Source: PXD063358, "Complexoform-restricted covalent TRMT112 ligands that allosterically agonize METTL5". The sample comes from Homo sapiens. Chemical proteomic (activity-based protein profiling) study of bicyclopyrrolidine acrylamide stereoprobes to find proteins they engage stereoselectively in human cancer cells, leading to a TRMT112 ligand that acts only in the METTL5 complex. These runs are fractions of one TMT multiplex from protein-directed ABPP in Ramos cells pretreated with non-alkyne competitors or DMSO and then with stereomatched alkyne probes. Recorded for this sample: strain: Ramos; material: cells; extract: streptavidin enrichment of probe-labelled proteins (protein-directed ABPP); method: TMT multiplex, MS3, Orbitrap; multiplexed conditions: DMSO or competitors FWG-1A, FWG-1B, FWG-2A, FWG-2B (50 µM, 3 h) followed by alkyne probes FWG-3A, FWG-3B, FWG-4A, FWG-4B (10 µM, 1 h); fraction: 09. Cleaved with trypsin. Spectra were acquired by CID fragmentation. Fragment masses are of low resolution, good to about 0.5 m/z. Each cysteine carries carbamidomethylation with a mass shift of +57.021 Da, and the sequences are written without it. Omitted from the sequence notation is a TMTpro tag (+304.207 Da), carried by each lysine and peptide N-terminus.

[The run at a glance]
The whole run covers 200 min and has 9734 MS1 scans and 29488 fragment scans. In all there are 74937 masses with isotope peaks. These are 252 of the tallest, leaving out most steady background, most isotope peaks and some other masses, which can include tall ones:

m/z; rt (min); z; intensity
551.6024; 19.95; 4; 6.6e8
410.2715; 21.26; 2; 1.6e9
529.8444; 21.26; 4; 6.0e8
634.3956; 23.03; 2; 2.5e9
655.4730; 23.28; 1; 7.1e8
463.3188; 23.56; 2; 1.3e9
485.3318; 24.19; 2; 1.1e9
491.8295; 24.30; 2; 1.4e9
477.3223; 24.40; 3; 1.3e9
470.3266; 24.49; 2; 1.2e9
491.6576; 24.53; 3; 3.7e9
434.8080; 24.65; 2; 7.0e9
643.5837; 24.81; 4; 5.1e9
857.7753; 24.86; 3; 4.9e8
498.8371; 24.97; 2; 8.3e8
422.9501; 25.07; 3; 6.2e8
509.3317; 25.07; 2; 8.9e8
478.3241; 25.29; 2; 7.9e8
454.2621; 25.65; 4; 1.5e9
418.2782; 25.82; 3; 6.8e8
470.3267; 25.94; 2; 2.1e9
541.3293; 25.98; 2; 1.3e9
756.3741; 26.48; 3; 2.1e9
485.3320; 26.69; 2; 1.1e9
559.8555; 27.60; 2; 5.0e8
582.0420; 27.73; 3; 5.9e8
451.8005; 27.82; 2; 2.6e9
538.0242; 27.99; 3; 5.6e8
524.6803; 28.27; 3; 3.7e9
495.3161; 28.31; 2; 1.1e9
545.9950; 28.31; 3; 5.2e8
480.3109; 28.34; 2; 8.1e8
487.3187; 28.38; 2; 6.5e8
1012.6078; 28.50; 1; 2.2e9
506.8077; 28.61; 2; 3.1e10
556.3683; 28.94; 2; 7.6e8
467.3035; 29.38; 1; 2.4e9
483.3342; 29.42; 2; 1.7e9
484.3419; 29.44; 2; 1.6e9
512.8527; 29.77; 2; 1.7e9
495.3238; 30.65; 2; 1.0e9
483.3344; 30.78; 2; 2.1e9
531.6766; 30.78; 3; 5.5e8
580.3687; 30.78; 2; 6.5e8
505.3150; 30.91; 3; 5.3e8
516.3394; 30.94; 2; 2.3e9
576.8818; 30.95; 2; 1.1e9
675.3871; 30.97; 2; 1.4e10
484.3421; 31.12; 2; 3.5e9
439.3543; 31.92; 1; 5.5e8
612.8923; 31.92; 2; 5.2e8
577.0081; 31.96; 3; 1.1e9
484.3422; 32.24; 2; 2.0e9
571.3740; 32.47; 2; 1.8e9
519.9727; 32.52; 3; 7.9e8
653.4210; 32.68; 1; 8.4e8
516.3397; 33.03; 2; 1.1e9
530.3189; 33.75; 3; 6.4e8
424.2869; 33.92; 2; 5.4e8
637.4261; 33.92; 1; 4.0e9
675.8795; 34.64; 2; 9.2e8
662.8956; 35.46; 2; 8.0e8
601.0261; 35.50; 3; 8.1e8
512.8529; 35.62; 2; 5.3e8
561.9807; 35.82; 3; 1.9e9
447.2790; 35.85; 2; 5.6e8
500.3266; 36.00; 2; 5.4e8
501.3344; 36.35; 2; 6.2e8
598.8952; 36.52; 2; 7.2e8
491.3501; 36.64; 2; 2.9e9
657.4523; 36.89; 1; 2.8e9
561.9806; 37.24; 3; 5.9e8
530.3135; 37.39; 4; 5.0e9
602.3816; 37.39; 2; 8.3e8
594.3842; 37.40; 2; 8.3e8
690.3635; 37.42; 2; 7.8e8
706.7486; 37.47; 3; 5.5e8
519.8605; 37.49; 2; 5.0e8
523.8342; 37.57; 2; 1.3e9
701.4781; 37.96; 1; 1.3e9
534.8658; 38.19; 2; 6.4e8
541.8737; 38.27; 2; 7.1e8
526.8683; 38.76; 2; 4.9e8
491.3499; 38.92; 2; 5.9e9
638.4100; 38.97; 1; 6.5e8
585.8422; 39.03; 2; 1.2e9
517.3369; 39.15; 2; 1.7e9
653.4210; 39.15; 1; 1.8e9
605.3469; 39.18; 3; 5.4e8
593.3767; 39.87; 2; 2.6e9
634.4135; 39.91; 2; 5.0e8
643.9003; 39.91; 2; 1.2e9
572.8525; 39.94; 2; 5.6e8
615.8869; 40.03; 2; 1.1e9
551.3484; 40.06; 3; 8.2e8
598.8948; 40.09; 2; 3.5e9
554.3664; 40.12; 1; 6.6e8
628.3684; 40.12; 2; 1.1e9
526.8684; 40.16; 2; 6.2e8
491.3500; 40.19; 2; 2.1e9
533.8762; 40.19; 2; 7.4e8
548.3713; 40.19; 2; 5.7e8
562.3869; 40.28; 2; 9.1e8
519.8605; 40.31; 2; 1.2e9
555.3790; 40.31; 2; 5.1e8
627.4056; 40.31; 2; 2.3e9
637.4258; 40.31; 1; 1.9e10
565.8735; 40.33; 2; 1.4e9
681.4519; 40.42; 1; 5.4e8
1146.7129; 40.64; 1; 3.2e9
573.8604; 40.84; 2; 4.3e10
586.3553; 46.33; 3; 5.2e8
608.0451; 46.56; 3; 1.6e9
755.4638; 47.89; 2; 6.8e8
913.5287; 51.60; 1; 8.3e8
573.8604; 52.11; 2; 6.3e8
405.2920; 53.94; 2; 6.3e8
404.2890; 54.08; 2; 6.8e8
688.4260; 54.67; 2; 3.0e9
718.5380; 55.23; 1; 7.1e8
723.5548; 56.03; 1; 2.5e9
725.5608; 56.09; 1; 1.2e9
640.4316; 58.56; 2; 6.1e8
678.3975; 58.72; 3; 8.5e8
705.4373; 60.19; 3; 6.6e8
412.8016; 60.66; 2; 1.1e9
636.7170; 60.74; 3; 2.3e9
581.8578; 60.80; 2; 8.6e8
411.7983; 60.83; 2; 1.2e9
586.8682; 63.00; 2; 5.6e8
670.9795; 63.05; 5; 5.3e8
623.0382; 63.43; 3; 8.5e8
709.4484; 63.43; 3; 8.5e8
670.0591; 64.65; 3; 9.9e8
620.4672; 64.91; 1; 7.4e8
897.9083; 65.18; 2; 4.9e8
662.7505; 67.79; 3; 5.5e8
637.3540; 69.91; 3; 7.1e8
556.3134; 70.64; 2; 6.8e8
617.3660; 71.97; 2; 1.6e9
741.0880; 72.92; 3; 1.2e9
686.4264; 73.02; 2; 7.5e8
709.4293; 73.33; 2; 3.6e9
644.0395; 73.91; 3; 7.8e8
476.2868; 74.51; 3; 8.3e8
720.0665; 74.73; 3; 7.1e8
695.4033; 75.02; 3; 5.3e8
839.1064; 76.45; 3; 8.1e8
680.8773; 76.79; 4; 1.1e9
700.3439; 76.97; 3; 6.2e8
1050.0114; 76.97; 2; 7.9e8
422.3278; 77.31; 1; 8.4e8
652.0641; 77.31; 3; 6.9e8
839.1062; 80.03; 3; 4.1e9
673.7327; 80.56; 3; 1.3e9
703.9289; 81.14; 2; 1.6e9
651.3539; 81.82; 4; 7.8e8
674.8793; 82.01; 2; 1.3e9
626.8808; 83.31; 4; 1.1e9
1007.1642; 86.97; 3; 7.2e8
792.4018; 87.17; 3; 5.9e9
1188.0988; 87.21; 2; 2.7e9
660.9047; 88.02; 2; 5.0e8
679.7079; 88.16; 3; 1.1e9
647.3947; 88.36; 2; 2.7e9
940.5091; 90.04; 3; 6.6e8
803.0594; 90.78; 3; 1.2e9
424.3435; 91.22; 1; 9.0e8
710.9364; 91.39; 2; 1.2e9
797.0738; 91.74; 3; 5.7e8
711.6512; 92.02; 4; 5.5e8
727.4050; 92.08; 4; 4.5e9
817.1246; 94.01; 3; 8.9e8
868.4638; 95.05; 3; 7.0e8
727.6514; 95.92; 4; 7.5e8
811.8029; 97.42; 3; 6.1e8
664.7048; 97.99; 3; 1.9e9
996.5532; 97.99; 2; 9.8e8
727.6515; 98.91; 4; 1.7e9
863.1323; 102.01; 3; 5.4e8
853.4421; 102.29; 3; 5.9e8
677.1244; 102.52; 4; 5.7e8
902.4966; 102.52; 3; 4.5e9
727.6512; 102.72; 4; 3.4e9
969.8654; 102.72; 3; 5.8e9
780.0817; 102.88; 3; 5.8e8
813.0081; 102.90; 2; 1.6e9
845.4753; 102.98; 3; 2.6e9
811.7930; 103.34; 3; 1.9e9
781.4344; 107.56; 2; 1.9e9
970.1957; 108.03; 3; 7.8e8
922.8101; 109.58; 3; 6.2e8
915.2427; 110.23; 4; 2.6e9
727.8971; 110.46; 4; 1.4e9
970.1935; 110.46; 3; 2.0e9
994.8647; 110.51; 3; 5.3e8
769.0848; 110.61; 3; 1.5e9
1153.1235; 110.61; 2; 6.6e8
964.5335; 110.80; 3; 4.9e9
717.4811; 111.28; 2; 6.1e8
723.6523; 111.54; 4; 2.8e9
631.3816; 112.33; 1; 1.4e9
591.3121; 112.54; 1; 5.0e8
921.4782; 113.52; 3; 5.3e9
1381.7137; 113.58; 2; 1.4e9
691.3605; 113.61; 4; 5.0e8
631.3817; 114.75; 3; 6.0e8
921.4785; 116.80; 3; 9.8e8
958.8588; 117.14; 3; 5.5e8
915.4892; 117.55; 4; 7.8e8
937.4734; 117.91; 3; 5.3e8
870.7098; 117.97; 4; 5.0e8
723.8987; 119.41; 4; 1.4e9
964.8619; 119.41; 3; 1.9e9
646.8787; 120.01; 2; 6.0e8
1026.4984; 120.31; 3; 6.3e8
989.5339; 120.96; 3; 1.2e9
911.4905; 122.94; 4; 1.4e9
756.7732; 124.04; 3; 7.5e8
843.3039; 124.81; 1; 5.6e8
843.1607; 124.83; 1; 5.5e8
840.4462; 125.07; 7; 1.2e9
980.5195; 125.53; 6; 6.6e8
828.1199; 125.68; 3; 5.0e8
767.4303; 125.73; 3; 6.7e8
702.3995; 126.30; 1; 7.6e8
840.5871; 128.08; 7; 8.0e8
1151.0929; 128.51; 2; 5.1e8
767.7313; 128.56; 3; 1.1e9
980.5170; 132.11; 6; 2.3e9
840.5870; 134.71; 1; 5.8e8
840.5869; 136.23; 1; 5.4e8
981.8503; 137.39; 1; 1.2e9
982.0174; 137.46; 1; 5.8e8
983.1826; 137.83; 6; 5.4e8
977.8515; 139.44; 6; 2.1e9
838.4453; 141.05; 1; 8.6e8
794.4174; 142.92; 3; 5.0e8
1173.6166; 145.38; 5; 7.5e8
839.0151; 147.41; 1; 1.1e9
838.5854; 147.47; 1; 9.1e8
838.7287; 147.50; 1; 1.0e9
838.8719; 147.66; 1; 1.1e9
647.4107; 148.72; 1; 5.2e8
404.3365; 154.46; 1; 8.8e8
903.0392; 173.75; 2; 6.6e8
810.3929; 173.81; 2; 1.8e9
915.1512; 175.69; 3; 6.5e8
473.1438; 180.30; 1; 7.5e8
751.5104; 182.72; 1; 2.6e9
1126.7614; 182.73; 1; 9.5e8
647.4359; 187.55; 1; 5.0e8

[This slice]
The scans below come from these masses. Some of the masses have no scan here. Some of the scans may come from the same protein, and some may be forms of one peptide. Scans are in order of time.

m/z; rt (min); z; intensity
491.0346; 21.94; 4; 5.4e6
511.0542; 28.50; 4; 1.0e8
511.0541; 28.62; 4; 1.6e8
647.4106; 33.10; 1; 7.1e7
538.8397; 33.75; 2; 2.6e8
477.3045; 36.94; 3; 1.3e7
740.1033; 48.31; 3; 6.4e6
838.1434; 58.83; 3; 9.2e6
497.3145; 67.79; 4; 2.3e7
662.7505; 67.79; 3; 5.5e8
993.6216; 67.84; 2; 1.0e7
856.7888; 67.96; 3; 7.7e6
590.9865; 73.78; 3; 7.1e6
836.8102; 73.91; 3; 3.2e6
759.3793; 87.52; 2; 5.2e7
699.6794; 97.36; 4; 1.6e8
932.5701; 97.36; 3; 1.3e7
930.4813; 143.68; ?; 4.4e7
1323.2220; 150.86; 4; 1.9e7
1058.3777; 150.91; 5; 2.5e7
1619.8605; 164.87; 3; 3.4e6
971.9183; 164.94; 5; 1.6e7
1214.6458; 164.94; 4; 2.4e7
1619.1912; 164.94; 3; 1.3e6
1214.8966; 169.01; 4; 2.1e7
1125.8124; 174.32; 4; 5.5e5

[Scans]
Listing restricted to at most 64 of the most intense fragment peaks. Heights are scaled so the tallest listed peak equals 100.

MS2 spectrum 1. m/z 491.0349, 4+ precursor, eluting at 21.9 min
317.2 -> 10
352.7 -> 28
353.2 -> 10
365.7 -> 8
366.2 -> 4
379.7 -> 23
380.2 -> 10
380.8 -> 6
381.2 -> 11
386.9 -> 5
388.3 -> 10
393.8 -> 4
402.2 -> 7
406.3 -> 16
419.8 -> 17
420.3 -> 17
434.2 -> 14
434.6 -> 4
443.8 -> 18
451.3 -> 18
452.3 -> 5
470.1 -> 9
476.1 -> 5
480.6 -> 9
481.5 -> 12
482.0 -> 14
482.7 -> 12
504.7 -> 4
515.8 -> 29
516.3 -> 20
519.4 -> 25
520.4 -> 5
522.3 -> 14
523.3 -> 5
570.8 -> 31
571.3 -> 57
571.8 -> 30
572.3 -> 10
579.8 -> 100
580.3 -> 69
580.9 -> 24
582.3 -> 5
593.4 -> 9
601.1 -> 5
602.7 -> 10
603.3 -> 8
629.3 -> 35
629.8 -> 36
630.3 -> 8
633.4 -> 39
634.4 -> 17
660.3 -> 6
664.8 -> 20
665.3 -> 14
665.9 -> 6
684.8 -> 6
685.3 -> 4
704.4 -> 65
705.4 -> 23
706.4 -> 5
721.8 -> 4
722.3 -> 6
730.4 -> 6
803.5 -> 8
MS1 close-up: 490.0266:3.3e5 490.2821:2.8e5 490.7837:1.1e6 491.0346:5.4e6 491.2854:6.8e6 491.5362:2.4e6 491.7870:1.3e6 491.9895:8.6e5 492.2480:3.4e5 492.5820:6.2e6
Best hit: TLNAVQYHHAAK
Posterior probability: 99%
Alternatives: none
Peak assignments: y1 (451.3), y2 (522.3), y3 (593.4), y4 (730.4), y6²⁺ (515.8), y7²⁺ (579.8), y8²⁺ (629.8), y9²⁺ (664.8), y10²⁺ (721.8), b1 (406.3), b3 (633.4), b4 (704.4), b5 (803.5), b9²⁺ (684.8), y5²⁺ or y1-NH3 (434.2), b2 or y11³⁺ (519.4), y1 M+1 (452.3), y2 M+1 (523.3), b3 M+1 (634.4), b4 M+1 (705.4)

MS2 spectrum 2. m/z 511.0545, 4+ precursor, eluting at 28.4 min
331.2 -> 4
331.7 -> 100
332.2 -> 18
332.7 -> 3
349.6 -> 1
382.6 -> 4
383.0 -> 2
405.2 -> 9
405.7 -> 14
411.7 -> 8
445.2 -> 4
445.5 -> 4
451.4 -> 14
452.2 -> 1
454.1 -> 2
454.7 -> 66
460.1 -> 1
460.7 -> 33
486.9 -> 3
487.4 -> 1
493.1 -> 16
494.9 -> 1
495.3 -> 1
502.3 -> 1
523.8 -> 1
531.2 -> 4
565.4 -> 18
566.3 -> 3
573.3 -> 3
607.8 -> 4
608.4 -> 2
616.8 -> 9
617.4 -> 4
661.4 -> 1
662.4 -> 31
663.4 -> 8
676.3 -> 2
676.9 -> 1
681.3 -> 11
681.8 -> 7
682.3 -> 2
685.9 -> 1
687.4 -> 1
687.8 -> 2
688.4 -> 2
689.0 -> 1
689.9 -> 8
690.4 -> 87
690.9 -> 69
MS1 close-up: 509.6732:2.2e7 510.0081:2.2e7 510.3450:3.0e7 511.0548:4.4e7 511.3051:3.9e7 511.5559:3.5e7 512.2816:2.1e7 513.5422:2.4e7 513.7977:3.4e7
Best hit: HKGDVSFPGGK
Posterior probability: 99%
Alternatives: none
Peak assignments: y1 (451.4), y3 (565.4), y4 (662.4), y4²⁺ (331.7), y5²⁺ (405.2), b5²⁺ (573.3), b6²⁺ (616.8), b6³⁺ (411.7), b7²⁺ (690.4), b7³⁺ (460.7), b8³⁺ (493.1), b7-H2O²⁺ (681.3), y1 M+1 (452.2), y3 M+1 (566.3), y4 M+1 (663.4)

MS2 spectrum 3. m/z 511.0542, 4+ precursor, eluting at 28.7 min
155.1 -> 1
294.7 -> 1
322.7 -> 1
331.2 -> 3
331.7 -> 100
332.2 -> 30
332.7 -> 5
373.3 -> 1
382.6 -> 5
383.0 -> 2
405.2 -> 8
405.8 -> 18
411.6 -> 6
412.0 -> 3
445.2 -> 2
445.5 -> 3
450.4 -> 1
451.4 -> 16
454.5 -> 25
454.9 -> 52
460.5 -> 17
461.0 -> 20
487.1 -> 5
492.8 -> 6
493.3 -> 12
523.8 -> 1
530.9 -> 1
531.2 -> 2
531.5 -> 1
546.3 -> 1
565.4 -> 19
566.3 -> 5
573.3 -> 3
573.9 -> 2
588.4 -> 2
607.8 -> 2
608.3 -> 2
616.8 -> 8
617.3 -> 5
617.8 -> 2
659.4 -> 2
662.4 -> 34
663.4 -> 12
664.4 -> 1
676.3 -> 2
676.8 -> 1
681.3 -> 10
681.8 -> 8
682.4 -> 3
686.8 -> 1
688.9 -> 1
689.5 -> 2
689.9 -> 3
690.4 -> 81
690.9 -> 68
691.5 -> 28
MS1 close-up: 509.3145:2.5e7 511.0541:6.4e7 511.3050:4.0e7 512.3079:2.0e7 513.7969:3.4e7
Same precursor as scan 2 and at about the same time. Shared peaks include scan 2's b7²⁺, b7³⁺, b8³⁺, y1, y3, y4, y4²⁺ and y5²⁺.
Best hit: HKGDVSFPGGK
Posterior probability: 99%
Alternatives: none
Peak assignments: y1 (451.4), y3 (565.4), y4 (662.4), y4²⁺ (331.7), y5²⁺ (405.2), b5²⁺ (573.3), b6²⁺ (616.8), b7²⁺ (690.4), b7³⁺ (461.0), b8³⁺ (493.3), b7-H2O²⁺ (681.3), y3 M+1 (566.3), y4 M+1 (663.4)

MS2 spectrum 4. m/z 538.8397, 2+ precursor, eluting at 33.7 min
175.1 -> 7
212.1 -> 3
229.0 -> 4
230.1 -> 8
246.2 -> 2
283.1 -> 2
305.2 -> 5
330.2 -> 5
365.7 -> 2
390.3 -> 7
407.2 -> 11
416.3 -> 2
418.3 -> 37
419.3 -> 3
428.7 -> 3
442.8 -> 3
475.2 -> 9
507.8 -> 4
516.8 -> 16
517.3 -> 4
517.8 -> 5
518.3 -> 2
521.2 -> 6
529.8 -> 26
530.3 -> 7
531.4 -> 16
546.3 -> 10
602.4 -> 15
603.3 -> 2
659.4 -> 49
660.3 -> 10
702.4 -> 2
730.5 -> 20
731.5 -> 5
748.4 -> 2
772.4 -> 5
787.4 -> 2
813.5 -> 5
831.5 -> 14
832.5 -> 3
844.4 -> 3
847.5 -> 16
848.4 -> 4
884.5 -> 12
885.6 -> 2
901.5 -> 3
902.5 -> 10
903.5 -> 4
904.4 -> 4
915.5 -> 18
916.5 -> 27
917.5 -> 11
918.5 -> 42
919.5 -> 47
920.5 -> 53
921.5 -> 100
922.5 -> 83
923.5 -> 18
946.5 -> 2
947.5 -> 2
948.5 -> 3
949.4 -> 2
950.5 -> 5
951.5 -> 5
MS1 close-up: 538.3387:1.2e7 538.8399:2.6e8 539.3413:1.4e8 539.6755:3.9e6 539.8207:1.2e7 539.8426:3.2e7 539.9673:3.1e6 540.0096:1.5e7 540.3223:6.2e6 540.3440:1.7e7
Best hit: LLAGATAR
Posterior probability: 99%
Alternatives: none
Peak assignments: y1 (175.1), y2 (246.2), y5 (475.2), y6 (546.3), y7 (659.4), b2 (531.4), b3 (602.4), b5 (730.5), b6 (831.5), b7 (902.5), b6-H2O (813.5), b7-H2O (884.5), a1 (390.3), b1 or y4 (418.3), precursor-H2O²⁺ (529.8), b3 M+1 (603.3), y7 M+1 (660.3), b5 M+1 (731.5), b6 M+1 (832.5), b7-H2O M+1 (885.6), b7 M+1 (903.5)

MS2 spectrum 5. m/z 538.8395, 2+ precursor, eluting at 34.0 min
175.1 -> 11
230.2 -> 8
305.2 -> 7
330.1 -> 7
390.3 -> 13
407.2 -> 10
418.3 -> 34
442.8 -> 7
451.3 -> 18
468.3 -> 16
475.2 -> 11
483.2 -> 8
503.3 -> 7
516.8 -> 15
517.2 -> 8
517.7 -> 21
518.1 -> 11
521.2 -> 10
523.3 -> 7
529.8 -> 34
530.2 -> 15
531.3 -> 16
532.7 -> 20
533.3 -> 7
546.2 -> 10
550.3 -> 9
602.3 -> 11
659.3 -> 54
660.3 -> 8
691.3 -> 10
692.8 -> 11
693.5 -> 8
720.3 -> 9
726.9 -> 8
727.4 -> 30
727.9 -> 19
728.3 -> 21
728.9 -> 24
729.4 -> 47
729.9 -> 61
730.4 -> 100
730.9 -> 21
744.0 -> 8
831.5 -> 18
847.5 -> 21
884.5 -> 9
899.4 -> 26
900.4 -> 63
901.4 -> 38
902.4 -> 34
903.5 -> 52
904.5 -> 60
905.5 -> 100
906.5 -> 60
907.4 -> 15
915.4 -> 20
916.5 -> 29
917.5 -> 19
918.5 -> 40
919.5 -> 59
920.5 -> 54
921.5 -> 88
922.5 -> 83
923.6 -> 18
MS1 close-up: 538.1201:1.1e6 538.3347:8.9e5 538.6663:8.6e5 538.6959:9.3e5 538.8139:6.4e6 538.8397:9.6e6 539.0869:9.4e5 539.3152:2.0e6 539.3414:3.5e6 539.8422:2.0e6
Same precursor as scan 4 and at about the same time. Recurring here: scan 4's b2, b3, b5, b6, y1, y5, y6 and y7.
Best hit: LLAGATAR
Posterior probability: 99%
Alternatives: none
Peak assignments: y1 (175.1), y5 (475.2), y6 (546.2), y7 (659.3), b2 (531.3), b3 (602.3), b5 (730.4), b6 (831.5), b7-H2O (884.5), a1 (390.3), a2 (503.3), b1 or y4 (418.3), precursor-H2O²⁺ (529.8), y7 M+1 (660.3)

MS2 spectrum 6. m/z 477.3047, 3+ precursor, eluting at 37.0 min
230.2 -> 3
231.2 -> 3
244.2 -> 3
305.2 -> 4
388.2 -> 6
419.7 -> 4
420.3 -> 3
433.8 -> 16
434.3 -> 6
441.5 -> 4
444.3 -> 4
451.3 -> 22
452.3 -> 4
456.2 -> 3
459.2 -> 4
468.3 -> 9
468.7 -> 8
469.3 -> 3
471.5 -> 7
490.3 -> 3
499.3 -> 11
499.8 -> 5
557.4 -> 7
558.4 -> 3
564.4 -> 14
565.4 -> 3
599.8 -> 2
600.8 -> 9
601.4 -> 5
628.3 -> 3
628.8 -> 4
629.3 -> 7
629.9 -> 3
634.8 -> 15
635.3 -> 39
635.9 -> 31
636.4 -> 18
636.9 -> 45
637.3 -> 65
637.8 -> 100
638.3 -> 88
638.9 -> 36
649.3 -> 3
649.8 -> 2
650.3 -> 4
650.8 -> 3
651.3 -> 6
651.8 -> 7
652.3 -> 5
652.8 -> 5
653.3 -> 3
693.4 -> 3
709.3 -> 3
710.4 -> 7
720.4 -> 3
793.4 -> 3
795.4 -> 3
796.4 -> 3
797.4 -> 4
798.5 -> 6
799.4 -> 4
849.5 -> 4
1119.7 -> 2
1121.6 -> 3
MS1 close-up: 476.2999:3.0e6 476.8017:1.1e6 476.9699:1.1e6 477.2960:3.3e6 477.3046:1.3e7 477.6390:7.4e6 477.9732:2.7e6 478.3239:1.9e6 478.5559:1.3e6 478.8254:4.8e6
Best hit: unassigned

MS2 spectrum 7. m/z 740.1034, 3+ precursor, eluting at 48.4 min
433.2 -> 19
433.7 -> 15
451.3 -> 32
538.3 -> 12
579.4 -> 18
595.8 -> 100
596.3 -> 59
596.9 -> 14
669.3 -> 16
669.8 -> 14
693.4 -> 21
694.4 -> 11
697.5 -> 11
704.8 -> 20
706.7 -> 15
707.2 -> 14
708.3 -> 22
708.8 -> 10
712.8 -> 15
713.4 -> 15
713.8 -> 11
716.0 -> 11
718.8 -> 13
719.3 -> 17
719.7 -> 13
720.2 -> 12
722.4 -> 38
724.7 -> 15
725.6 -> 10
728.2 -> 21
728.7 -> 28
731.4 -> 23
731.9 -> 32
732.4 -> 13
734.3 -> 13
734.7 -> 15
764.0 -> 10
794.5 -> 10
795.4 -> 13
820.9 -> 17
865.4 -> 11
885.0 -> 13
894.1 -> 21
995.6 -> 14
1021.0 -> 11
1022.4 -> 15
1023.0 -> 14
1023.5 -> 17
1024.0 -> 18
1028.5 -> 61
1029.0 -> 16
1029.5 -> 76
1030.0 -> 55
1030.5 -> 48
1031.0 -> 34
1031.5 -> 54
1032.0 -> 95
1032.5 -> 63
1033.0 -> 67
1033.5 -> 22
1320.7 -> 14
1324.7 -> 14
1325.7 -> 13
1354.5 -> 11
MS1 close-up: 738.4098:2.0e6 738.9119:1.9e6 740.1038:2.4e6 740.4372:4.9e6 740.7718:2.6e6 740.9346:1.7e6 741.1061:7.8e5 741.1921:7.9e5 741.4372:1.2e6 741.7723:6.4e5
Best hit: QKPLDFSTNQK
Posterior probability: 99%
Alternatives: none
Peak assignments: y1 (451.3), y2 (579.4), y3 (693.4), y4 (794.5), y6 (1028.5), b2 (865.4), b4²⁺ (538.3), b5²⁺ (595.8), b6²⁺ (669.3), b7²⁺ (713.4), precursor-H2O³⁺ (734.3), y3 M+1 (694.4)

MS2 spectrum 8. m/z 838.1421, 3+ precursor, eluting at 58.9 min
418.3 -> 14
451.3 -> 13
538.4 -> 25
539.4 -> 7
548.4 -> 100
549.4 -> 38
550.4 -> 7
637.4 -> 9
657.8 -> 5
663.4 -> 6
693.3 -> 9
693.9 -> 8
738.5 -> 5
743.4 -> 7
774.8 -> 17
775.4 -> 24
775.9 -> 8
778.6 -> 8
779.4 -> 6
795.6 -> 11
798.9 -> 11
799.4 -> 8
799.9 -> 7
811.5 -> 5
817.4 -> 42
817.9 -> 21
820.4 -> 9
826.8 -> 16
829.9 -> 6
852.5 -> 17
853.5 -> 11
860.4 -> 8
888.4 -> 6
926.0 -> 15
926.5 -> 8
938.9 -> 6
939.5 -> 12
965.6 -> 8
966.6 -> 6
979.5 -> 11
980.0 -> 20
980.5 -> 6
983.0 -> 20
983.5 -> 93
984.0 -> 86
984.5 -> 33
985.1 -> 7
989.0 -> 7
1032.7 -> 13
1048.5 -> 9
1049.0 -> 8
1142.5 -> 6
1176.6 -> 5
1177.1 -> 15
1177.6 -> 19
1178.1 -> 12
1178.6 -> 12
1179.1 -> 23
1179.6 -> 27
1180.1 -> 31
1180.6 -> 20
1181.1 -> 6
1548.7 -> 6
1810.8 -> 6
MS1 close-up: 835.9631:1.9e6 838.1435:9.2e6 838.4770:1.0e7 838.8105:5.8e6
Best hit: no confident match

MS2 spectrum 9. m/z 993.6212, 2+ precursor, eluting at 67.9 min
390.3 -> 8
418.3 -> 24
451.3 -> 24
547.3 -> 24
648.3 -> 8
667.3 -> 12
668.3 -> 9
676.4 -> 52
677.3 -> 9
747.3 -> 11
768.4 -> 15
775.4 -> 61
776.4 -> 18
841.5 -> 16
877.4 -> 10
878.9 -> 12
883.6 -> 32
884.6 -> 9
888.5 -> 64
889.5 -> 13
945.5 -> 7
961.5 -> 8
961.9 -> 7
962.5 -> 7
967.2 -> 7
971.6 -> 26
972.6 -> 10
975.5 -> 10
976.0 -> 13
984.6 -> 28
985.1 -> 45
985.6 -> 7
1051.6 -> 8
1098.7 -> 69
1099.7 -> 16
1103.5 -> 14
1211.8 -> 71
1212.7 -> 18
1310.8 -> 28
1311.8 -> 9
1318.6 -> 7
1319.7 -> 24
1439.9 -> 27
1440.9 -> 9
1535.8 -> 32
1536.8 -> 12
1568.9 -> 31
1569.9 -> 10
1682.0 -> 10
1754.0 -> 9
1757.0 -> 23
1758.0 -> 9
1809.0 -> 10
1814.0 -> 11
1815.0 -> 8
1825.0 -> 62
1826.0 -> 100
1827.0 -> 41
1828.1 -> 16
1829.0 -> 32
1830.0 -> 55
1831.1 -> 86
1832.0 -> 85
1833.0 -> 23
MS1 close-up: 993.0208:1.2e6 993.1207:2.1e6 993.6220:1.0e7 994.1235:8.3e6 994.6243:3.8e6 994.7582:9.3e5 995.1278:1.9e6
Best hit: LEEVLTNKK
Posterior probability: 99%
Alternatives: none
Peak assignments: y1 (451.3), y2 (883.6), y4 (1098.7), y5 (1211.8), y6 (1310.8), y7 (1439.9), y8 (1568.9), b1 (418.3), b2 (547.3), b3 (676.4), b4 (775.4), b5 (888.5), b7 (1103.5), b8 (1535.8), b6-H2O (971.6), a1 (390.3), a3 (648.3), precursor-H2O²⁺ (984.6), b3 M+1 (677.3), b4 M+1 (776.4), y2 M+1 (884.6), b5 M+1 (889.5), b6-H2O M+1 (972.6), y4 M+1 (1099.7), y5 M+1 (1212.7), y6 M+1 (1311.8), y7 M+1 (1440.9), b8 M+1 (1536.8), y8 M+1 (1569.9)

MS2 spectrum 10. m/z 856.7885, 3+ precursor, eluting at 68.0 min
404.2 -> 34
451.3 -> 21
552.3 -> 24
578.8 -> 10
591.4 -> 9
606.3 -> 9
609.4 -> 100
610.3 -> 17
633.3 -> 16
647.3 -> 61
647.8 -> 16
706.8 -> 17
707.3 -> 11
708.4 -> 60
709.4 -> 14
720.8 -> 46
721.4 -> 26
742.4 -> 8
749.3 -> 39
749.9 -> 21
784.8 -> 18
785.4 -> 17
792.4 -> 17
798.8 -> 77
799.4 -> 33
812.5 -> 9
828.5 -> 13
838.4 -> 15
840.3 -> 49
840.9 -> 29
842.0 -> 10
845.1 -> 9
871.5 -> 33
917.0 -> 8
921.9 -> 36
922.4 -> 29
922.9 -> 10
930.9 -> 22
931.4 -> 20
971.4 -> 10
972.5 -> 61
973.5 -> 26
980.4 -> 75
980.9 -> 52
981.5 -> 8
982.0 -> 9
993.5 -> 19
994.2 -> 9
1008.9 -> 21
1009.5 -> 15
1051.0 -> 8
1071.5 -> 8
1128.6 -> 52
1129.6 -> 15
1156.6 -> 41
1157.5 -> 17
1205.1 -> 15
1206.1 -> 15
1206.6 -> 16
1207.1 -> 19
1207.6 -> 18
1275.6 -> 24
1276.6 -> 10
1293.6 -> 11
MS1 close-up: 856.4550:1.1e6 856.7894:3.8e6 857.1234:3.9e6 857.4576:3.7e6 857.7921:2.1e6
Best hit: STIGESNYHFGVTYVGTK
Posterior probability: 99%
Alternatives: none
Peak assignments: y1 (451.3), y2 (552.3), y3 (609.4), y4 (708.4), y5 (871.5), y6 (972.5), y7 (1071.5), y8 (1128.6), y10²⁺ (706.8), b3 (606.3), b5 (792.4), b7 (993.5), b8 (1156.6), b9 (1293.6), b9²⁺ (647.3), b10²⁺ (720.8), b11²⁺ (749.3), b12²⁺ (798.8), b14²⁺ (930.9), b15²⁺ (980.4), b16²⁺ (1008.9), y3-H2O (591.4), b13-H2O²⁺ (840.3), b14-H2O²⁺ (921.9), y9 or b9-H2O (1275.6), y3 M+1 (610.3), y4 M+1 (709.4), y6 M+1 (973.5), y8 M+1 (1129.6), b8 M+1 (1157.5)

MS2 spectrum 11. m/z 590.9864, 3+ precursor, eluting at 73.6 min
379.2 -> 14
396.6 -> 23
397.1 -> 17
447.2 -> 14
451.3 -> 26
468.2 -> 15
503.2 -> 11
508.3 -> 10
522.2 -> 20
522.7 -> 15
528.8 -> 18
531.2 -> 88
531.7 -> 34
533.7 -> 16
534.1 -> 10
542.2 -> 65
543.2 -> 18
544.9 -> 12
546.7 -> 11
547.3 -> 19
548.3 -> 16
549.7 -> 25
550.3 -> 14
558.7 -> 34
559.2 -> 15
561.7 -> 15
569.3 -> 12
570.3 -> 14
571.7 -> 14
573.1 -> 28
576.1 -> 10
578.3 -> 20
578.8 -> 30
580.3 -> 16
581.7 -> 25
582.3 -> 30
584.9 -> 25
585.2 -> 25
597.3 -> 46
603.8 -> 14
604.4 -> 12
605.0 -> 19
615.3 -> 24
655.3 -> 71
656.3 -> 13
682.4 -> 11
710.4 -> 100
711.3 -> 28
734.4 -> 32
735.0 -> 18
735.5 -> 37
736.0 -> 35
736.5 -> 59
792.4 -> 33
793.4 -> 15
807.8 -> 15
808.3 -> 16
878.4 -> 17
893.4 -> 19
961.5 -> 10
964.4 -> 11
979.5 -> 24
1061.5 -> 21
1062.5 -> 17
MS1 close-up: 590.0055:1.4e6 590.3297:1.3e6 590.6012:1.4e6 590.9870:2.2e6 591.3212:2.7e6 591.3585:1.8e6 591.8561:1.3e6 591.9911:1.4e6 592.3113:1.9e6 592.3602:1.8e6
Best hit: YEIPATHLYFGR
Posterior probability: 99%
Alternatives: none
Peak assignments: y3 (379.2), y4 (542.2), y5 (655.3), y6 (792.4), y6²⁺ (396.6), y7 (893.4), y7²⁺ (447.2), y8 (964.4), y9 (1061.5), y9²⁺ (531.2), b1 (468.2), b2 (597.3), b3 (710.4), b5 (878.4), b6 (979.5), b7²⁺ (558.7), b8²⁺ (615.3), b6-H2O (961.5), a2 (569.3), precursor-H2O³⁺ (585.2), y4 M+1 (543.2), y5 M+1 (656.3), b3 M+1 (711.3), y6 M+1 (793.4), y9 M+1 (1062.5)

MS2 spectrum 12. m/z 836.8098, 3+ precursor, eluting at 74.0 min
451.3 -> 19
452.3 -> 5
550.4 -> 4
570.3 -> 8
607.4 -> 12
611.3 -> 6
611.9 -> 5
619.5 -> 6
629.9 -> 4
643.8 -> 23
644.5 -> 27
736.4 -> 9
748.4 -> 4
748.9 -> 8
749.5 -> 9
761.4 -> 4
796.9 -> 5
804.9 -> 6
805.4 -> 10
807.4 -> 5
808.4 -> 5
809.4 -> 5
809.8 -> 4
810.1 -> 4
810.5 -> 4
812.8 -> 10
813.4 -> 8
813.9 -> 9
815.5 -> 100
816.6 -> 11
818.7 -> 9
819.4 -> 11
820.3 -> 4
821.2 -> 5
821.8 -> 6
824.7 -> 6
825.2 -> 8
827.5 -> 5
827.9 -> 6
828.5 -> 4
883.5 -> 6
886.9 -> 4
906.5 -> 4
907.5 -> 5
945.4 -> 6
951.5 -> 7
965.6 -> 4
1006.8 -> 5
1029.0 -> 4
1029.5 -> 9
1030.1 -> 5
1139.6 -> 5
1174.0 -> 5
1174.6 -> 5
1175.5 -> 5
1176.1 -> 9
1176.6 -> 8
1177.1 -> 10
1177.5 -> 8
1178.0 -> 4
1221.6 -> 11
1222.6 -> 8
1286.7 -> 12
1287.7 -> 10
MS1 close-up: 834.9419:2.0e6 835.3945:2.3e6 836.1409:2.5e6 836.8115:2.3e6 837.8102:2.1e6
Best hit: CKELFPIQM(ox)EGVK as its M+1 isotope
Posterior probability: 99%
Alternatives: none
Peak assignments: y1 (451.3), y2 (550.4), y3 (607.4), y4 (736.4), y5 (883.5), y8 (1221.6), y8²⁺ (611.3), b4 (1139.6), b4²⁺ (570.3), b5 (1286.7), b5²⁺ (643.8), b7²⁺ (748.9), b8²⁺ (812.8), b12²⁺ (1029.5), y1 M+1 (452.3), y8 M+1 (1222.6), b5 M+1 (1287.7)

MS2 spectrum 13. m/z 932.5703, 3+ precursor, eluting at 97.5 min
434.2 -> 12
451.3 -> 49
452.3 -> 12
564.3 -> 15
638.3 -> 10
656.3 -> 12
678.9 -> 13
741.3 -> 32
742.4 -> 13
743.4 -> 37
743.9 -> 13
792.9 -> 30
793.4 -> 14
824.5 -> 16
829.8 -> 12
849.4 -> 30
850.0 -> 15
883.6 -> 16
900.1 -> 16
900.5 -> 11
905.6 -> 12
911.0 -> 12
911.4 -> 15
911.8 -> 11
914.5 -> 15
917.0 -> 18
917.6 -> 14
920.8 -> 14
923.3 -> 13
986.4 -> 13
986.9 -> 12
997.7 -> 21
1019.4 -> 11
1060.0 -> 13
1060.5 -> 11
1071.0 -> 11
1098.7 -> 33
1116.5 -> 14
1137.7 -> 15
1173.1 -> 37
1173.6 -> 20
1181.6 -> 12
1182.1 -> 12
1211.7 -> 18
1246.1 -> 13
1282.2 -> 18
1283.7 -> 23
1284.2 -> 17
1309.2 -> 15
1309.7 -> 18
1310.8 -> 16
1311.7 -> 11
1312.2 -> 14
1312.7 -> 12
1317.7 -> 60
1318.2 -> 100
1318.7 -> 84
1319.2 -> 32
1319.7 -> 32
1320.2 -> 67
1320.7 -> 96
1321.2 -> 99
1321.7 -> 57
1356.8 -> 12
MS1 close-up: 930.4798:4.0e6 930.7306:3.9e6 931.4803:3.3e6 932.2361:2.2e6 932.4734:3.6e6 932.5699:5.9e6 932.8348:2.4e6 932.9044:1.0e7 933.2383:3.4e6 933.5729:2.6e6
Compared with scan 9, this peptide measures about 809.46 Da heavier. Recurring here: scan 9's y1, y2, y4 and y5. Shifted by that mass: that scan's b2 to 1356.8 (b6 here).
Best hit: EFTKLEEVLTNKK
Posterior probability: 99%
Alternatives: none
Peak assignments: y1 (451.3), y2 (883.6), y3 (997.7), y4 (1098.7), y5 (1211.7), y6²⁺ (656.3), y12²⁺ (1181.6), b1 (434.2), b6 (1356.8), b6²⁺ (678.9), b7²⁺ (743.4), b8²⁺ (792.9), b9²⁺ (849.4), b10²⁺ (900.1), b12²⁺ (1173.1), y1 M+1 (452.3)

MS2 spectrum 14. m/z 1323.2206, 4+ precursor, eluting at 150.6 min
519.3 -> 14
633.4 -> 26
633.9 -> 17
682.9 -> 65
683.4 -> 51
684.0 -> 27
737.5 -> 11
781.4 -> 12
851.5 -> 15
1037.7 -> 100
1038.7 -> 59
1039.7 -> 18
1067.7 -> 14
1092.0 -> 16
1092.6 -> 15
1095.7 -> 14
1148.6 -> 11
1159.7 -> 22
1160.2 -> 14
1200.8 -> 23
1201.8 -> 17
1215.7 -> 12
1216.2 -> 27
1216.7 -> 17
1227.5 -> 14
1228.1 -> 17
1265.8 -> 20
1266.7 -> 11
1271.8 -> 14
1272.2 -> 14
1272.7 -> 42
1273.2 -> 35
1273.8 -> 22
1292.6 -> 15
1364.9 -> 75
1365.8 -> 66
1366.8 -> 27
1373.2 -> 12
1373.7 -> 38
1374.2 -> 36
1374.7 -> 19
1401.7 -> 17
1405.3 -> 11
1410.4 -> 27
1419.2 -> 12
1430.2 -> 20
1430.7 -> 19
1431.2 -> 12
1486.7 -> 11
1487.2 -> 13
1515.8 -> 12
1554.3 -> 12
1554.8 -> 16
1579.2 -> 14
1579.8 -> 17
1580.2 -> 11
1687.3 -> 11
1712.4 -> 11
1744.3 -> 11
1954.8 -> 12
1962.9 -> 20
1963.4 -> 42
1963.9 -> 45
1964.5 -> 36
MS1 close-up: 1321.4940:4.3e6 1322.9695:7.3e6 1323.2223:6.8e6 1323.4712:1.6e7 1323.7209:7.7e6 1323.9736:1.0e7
Best hit: KN(deam)PFGLVPVLENSQGQLIYESAITCEYLDEAYPGKK as its M+1 isotope
Posterior probability: 25%
Alternatives: KNPFGLVPVLEN(deam)SQGQLIYESAITCEYLDEAYPGKK as its M+1 isotope 25%; KNPFGLVPVLENSQGQ(deam)LIYESAITCEYLDEAYPGKK as its M+1 isotope 20%; KNPFGLVPVLENSQGQLIYESAITCEYLDEAYPGKK as its M+2 isotope 15%
A deamidated peptide is hard to tell from a heavier isotope of the unmodified one.
Peak assignments (best match): y4 (1037.7), y4²⁺ (519.3), y5 (1200.8), y6 (1271.8), y8 (1515.8), y18²⁺ (1373.7), y19²⁺ (1430.2), y20²⁺ (1486.7), y22²⁺ (1579.2), y29²⁺ (1962.9), b1 (737.5), b6²⁺ (633.9), b7²⁺ (683.4), b9²⁺ (781.4), b16²⁺ (1159.7), b17²⁺ (1216.2), b18²⁺ (1272.7), b20²⁺ (1419.2), b23²⁺ (1554.8), b15²⁺ or y23³⁺ (1095.7), y4 M+1 (1038.7), y5 M+1 (1201.8)

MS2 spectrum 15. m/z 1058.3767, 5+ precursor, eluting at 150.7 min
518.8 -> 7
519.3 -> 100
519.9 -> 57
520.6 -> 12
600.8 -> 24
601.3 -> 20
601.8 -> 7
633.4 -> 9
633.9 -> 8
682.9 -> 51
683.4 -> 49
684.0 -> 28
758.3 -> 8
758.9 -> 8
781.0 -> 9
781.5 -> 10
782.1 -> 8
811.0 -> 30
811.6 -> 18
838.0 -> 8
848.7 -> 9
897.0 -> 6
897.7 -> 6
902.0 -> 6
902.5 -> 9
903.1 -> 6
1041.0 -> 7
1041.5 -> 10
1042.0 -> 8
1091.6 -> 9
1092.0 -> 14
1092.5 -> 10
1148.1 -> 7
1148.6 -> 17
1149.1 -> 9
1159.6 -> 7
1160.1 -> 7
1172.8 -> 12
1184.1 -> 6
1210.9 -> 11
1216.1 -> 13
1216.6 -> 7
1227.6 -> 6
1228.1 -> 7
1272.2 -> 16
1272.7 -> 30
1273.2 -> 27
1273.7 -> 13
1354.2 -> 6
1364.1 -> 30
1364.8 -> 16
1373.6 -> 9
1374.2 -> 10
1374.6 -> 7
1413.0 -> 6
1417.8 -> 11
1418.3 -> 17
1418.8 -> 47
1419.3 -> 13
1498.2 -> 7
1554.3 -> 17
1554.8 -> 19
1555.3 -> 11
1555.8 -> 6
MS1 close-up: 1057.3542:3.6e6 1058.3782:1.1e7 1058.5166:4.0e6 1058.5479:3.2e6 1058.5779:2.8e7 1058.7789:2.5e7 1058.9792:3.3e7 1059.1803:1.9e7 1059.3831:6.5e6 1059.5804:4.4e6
Best hit: KNPFGLVPVLENSQGQLIYESAITCEYLDEAYPGKK
Posterior probability: 99%
Alternatives: none
Peak assignments: y4²⁺ (519.3), y5²⁺ (600.8), y12²⁺ (1041.0), y13²⁺ (1091.6), y14²⁺ (1148.1), b6²⁺ (633.4), b7 (1364.8), b7²⁺ (682.9), b9²⁺ (781.0), b11²⁺ (902.0), b18²⁺ (1272.7), b20²⁺ (1418.8), b23²⁺ (1554.3), y18²⁺ or y31-H2O³⁺ (1373.6)

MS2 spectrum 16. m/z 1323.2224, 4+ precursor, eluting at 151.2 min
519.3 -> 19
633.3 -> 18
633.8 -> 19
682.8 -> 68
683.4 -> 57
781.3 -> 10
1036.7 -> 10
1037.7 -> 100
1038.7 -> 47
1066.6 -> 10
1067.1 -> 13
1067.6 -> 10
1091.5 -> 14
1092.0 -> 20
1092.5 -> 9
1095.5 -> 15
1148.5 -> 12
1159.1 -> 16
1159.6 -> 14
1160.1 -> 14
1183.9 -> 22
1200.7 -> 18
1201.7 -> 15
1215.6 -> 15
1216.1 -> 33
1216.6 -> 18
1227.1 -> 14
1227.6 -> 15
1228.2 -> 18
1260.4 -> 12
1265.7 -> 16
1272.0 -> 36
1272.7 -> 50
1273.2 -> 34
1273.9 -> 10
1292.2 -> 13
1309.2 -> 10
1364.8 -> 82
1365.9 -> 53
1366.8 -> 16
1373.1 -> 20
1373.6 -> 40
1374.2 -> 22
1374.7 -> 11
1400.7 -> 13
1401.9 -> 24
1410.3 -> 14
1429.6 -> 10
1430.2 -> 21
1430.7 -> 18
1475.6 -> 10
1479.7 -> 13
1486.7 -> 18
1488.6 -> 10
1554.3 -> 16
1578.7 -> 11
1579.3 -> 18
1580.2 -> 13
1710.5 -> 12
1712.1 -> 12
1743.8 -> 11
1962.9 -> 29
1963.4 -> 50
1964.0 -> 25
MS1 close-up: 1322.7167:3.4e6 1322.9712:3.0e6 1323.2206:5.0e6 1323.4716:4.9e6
Best hit: KNPFGLVPVLENSQGQLIYESAITCEYLDEAYPGKK as its M+2 isotope
Posterior probability: 45%
Alternatives: KNPFGLVPVLEN(deam)SQGQLIYESAITCEYLDEAYPGKK as its M+1 isotope 25%; KN(deam)PFGLVPVLENSQGQLIYESAITCEYLDEAYPGKK as its M+1 isotope 15%; KNPFGLVPVLENSQGQ(deam)LIYESAITCEYLDEAYPGKK as its M+1 isotope 10%
A deamidated peptide is hard to tell from a heavier isotope of the unmodified one.
Peak assignments (best match): y4 (1037.7), y4²⁺ (519.3), y5 (1200.7), y6 (1272.0), y7 (1400.7), y13²⁺ (1091.5), y14²⁺ (1148.5), y16²⁺ (1227.1), y18²⁺ (1373.6), y19²⁺ (1430.2), y20²⁺ (1486.7), y22²⁺ (1579.3), y25²⁺ (1743.8), y29²⁺ (1962.9), b6 (1265.7), b6²⁺ (633.3), b7 (1364.8), b7²⁺ (682.8), b9²⁺ (781.3), b14²⁺ (1066.6), b16²⁺ (1159.1), b17²⁺ (1216.1), b18²⁺ (1272.7), b23²⁺ (1554.3), a4 (1067.6), y15²⁺ or y5-NH3 (1183.9), y4 M+1 (1038.7), y5 M+1 (1201.7), b7 M+1 (1365.9)

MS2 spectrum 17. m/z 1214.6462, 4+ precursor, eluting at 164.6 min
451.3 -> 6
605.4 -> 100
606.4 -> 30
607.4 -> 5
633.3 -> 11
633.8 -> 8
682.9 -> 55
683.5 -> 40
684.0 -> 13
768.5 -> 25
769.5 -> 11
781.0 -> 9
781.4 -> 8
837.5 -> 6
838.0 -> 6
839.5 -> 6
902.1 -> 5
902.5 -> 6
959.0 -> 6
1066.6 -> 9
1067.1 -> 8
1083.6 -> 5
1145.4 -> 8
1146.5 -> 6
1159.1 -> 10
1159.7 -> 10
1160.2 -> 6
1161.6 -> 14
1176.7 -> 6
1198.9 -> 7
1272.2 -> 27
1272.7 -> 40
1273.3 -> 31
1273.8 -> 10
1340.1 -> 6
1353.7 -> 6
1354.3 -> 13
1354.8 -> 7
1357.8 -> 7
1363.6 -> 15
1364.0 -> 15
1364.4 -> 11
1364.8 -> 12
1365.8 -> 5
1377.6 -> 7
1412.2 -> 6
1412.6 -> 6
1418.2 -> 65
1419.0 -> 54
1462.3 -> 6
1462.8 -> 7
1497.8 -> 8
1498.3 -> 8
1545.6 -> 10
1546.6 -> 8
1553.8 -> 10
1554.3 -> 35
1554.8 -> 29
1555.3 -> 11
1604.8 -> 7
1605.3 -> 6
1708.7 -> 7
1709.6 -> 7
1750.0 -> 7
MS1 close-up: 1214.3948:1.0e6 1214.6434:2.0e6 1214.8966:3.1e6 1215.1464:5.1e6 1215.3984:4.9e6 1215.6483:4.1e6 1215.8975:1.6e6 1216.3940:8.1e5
Compared with scan 15, the neutral mass is about 432.29 Da lighter. Shared peaks include scan 15's b6²⁺, b7²⁺, b9²⁺, b11²⁺, b18²⁺ and b23²⁺.
Best hit: KNPFGLVPVLENSQGQLIYESAITCEYLDEAYPGK
Posterior probability: 99%
Alternatives: none
Peak assignments: y1 (451.3), y3 (605.4), y4 (768.5), y5 (839.5), y7 (1083.6), y12 (1750.0), b6²⁺ (633.3), b7²⁺ (682.9), b9²⁺ (781.0), b10²⁺ (837.5), b11²⁺ (902.1), b16²⁺ (1159.1), b18²⁺ (1272.7), b20²⁺ (1418.2), b23²⁺ (1554.3), b14²⁺ or y7-NH3 (1066.6), y3 M+1 (606.4), y4 M+1 (769.5)

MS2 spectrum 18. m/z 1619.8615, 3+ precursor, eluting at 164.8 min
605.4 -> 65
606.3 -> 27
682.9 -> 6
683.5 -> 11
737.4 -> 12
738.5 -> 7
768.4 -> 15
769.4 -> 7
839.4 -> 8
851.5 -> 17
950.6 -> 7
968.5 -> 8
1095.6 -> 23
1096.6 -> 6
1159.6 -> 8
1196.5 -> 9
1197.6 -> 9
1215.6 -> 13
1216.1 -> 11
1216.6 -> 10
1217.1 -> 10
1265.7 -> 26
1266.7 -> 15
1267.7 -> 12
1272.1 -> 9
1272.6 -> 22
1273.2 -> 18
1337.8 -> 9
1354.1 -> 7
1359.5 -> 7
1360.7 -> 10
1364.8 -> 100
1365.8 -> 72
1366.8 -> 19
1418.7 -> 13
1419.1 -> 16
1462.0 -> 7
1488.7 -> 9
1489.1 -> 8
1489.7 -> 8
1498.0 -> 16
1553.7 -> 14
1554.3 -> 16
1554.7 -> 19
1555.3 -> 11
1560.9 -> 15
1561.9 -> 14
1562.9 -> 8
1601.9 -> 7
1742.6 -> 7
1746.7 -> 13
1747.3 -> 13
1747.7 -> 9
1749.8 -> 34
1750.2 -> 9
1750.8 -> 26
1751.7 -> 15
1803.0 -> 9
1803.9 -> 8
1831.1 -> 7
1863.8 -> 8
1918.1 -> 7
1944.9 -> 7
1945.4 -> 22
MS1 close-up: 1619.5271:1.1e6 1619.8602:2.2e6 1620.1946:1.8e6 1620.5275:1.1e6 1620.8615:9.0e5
Best hit: KNPFGLVPVLEN(deam)SQGQLIYESAITCEYLDEAYPGK as its M+1 isotope
Posterior probability: 40%
Alternatives: KN(deam)PFGLVPVLENSQGQLIYESAITCEYLDEAYPGK as its M+1 isotope 35%; KNPFGLVPVLENSQGQLIYESAITCEYLDEAYPGK as its M+2 isotope 5%; KNPFGLVPVLENSQ(deam)GQLIYESAITCEYLDEAYPGK as its M+1 isotope 5%
A deamidated peptide is hard to tell from a heavier isotope of the unmodified one.
Peak assignments (best match): y3 (605.4), y4 (768.4), y5 (839.4), y6 (968.5), y8 (1196.5), y10 (1488.7), y12 (1749.8), y28²⁺ (1746.7), b1 (737.4), b2 (851.5), b4 (1095.6), b6 (1265.7), b7 (1364.8), b7²⁺ (682.9), b9 (1560.9), b11 (1803.0), b12 (1918.1), b16²⁺ (1159.6), b17²⁺ (1216.1), b18²⁺ (1272.6), b20²⁺ (1419.1), b22²⁺ (1498.0), b23²⁺ (1554.7), b27²⁺ (1831.1), b29²⁺ (1945.4), y3 M+1 (606.3), b1 M+1 (738.5), y4 M+1 (769.4), b4 M+1 (1096.6), y8 M+1 (1197.6), b6 M+1 (1266.7), b7 M+1 (1365.8), b9 M+1 (1561.9), b11 M+1 (1803.9)

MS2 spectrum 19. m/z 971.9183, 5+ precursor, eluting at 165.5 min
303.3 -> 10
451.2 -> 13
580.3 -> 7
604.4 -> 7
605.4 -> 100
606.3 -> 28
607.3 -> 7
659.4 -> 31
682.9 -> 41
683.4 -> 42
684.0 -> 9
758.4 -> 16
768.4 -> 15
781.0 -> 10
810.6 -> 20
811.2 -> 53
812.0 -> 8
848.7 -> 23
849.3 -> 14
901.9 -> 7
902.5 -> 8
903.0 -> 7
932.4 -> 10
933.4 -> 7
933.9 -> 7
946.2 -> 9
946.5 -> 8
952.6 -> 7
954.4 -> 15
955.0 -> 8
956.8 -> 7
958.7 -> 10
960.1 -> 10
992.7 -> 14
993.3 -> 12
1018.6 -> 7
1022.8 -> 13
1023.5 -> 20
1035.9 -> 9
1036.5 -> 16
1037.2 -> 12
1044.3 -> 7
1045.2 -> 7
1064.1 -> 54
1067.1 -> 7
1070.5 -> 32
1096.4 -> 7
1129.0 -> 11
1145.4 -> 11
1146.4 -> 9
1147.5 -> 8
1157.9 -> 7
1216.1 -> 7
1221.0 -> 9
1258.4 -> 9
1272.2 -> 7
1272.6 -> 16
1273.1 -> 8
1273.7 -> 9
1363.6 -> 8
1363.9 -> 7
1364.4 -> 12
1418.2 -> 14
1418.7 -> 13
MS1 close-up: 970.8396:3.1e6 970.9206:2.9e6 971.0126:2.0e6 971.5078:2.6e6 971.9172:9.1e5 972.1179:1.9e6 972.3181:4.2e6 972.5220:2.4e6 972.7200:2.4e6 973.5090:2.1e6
The same neutral mass as scan 17, at another charge. Shared peaks include scan 17's b7²⁺, b9²⁺, b18²⁺, b20²⁺, y1, y3 and y4.
Best hit: KNPFGLVPVLENSQGQLIYESAITCEYLDEAYPGK
Posterior probability: 90%
Alternatives: none
Peak assignments: y1 (451.2), y3 (605.4), y3²⁺ (303.3), y4 (768.4), b7²⁺ (683.4), b9²⁺ (781.0), b18²⁺ (1272.6), b20²⁺ (1418.7), y3 M+1 (606.3)

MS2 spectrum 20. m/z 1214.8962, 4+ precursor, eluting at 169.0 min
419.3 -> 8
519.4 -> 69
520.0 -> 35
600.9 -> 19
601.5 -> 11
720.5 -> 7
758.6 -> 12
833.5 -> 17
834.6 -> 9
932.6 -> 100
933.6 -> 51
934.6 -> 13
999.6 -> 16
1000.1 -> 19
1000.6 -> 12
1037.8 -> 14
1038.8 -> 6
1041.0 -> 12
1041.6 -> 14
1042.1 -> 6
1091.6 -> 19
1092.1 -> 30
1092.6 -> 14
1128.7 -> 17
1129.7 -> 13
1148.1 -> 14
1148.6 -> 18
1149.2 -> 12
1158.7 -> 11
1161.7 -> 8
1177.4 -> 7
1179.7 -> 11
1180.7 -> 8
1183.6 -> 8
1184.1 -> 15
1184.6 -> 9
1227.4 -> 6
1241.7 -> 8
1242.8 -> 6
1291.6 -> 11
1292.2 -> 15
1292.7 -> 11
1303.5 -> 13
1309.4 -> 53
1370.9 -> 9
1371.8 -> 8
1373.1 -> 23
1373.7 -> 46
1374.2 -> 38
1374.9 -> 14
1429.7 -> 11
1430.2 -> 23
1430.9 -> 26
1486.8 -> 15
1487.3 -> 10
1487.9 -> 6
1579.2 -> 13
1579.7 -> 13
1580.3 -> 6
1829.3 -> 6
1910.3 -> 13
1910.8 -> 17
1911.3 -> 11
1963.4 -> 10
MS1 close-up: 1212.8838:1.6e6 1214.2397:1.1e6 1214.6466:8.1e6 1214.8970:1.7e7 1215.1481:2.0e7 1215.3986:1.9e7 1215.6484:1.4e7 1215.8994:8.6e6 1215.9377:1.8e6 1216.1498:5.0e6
Best hit: NPFGLVPVLENSQGQLIYESAITCEYLDEAYPGKK as its M+1 isotope
Posterior probability: 95%
Alternatives: none
Peak assignments: y4 (1037.8), y4²⁺ (519.4), y5²⁺ (600.9), y8²⁺ (758.6), y12²⁺ (1041.0), y13²⁺ (1091.6), y14²⁺ (1148.1), y16²⁺ (1227.4), y17²⁺ (1292.2), y18²⁺ (1373.7), y19²⁺ (1430.2), y20²⁺ (1486.8), y22²⁺ (1579.2), b1 (419.3), b4 (720.5), b5 (833.5), b6 (932.6), b8 (1128.7), b9 (1241.7), b10 (1370.9), b31²⁺ (1910.3), b5 M+1 (834.6), b6 M+1 (933.6), y4 M+1 (1038.8), b8 M+1 (1129.7), b9 M+1 (1242.8), b10 M+1 (1371.8)

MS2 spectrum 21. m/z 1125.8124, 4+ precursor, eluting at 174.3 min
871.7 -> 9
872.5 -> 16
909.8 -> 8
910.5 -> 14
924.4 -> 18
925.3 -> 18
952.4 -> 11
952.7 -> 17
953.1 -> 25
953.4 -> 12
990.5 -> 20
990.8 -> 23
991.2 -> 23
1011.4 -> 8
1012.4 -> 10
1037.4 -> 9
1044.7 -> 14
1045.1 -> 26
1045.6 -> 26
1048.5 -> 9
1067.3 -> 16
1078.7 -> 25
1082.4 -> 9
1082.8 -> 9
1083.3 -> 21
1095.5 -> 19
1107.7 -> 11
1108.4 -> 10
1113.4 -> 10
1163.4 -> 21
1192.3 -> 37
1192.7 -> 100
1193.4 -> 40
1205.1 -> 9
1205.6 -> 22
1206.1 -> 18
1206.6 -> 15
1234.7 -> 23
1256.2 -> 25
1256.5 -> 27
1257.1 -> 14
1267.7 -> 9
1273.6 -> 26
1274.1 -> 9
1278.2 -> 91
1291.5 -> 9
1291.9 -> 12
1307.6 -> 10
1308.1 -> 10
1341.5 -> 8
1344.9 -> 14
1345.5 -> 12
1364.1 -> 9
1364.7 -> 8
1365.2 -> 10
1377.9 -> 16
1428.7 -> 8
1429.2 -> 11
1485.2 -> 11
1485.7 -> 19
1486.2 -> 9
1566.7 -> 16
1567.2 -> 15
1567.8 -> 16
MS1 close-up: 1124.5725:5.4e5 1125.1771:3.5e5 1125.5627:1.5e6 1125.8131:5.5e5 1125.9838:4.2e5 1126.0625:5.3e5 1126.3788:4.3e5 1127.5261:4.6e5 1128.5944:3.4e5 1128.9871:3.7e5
Best hit: EDPTVSALLTSEKDWQGFLELYLQNSPEACDYGL as its M+3 isotope
Posterior probability: 80%
Alternatives: none
Peak assignments: y8 (924.4), y9 (1011.4), b13²⁺ (990.8)

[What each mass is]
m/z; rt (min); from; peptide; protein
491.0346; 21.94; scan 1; TLNAVQYHHAAK; LACC1
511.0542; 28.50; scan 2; HKGDVSFPGGK; NUDT8
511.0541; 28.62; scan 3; HKGDVSFPGGK; NUDT8
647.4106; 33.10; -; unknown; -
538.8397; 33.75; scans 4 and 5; LLAGATAR; NUDT8
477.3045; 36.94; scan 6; unknown; -
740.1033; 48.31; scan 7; QKPLDFSTNQK; WDHD1
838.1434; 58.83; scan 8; unknown; -
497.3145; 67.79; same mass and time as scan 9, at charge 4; LEEVLTNKK; GSTO1
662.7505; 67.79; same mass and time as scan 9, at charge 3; LEEVLTNKK; GSTO1
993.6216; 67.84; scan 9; LEEVLTNKK; GSTO1
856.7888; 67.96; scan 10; STIGESNYHFGVTYVGTK; TOMM40
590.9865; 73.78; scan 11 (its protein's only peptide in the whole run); YEIPATHLYFGR; FBXL3 (rests on one peptide)
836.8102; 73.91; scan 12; CKELFPIQM(ox)EGVK as its M+1 isotope; TOMM40
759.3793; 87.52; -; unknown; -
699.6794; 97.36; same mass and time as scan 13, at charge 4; EFTKLEEVLTNKK; GSTO1
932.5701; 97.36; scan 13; EFTKLEEVLTNKK; GSTO1
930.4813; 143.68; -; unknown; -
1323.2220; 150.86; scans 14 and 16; KNPFGLVPVLENSQGQLIYESAITCEYLDEAYPGKK as its M+2 isotope (uncertain); GSTO1
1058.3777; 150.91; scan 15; KNPFGLVPVLENSQGQLIYESAITCEYLDEAYPGKK; GSTO1
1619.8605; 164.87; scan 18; KNPFGLVPVLEN(deam)SQGQLIYESAITCEYLDEAYPGK as its M+1 isotope (uncertain); GSTO1
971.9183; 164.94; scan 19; KNPFGLVPVLENSQGQLIYESAITCEYLDEAYPGK; GSTO1
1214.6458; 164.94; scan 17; KNPFGLVPVLENSQGQLIYESAITCEYLDEAYPGK; GSTO1
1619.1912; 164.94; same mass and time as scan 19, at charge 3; KNPFGLVPVLENSQGQLIYESAITCEYLDEAYPGK; GSTO1
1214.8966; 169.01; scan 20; NPFGLVPVLENSQGQLIYESAITCEYLDEAYPGKK as its M+1 isotope; GSTO1
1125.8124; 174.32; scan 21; EDPTVSALLTSEKDWQGFLELYLQNSPEACDYGL as its M+3 isotope (uncertain); GSTO1, if the peptide is right

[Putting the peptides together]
- Scans 2, 3, 4 and 5: 2 peptides of Mitochondrial coenzyme A diphosphatase NUDT8 (NUDT8, Q8WV74). These scans cover residues 17-24 and 60-70 of its 236 residues.
- Scans 9, 13, 15, 16, 17, 18, 19 and 20: 5 peptides of Glutathione S-transferase omega-1 (GSTO1, P78417). These scans cover residues 66-101 and 149-161 of its 241 residues. Scans 14 and 21 may belong here too.
- Scans 10 and 12: 2 peptides of Mitochondrial import receptor subunit TOM40 homolog (TOMM40, O96008). These scans cover residues 90-102 and 122-139 of its 361 residues.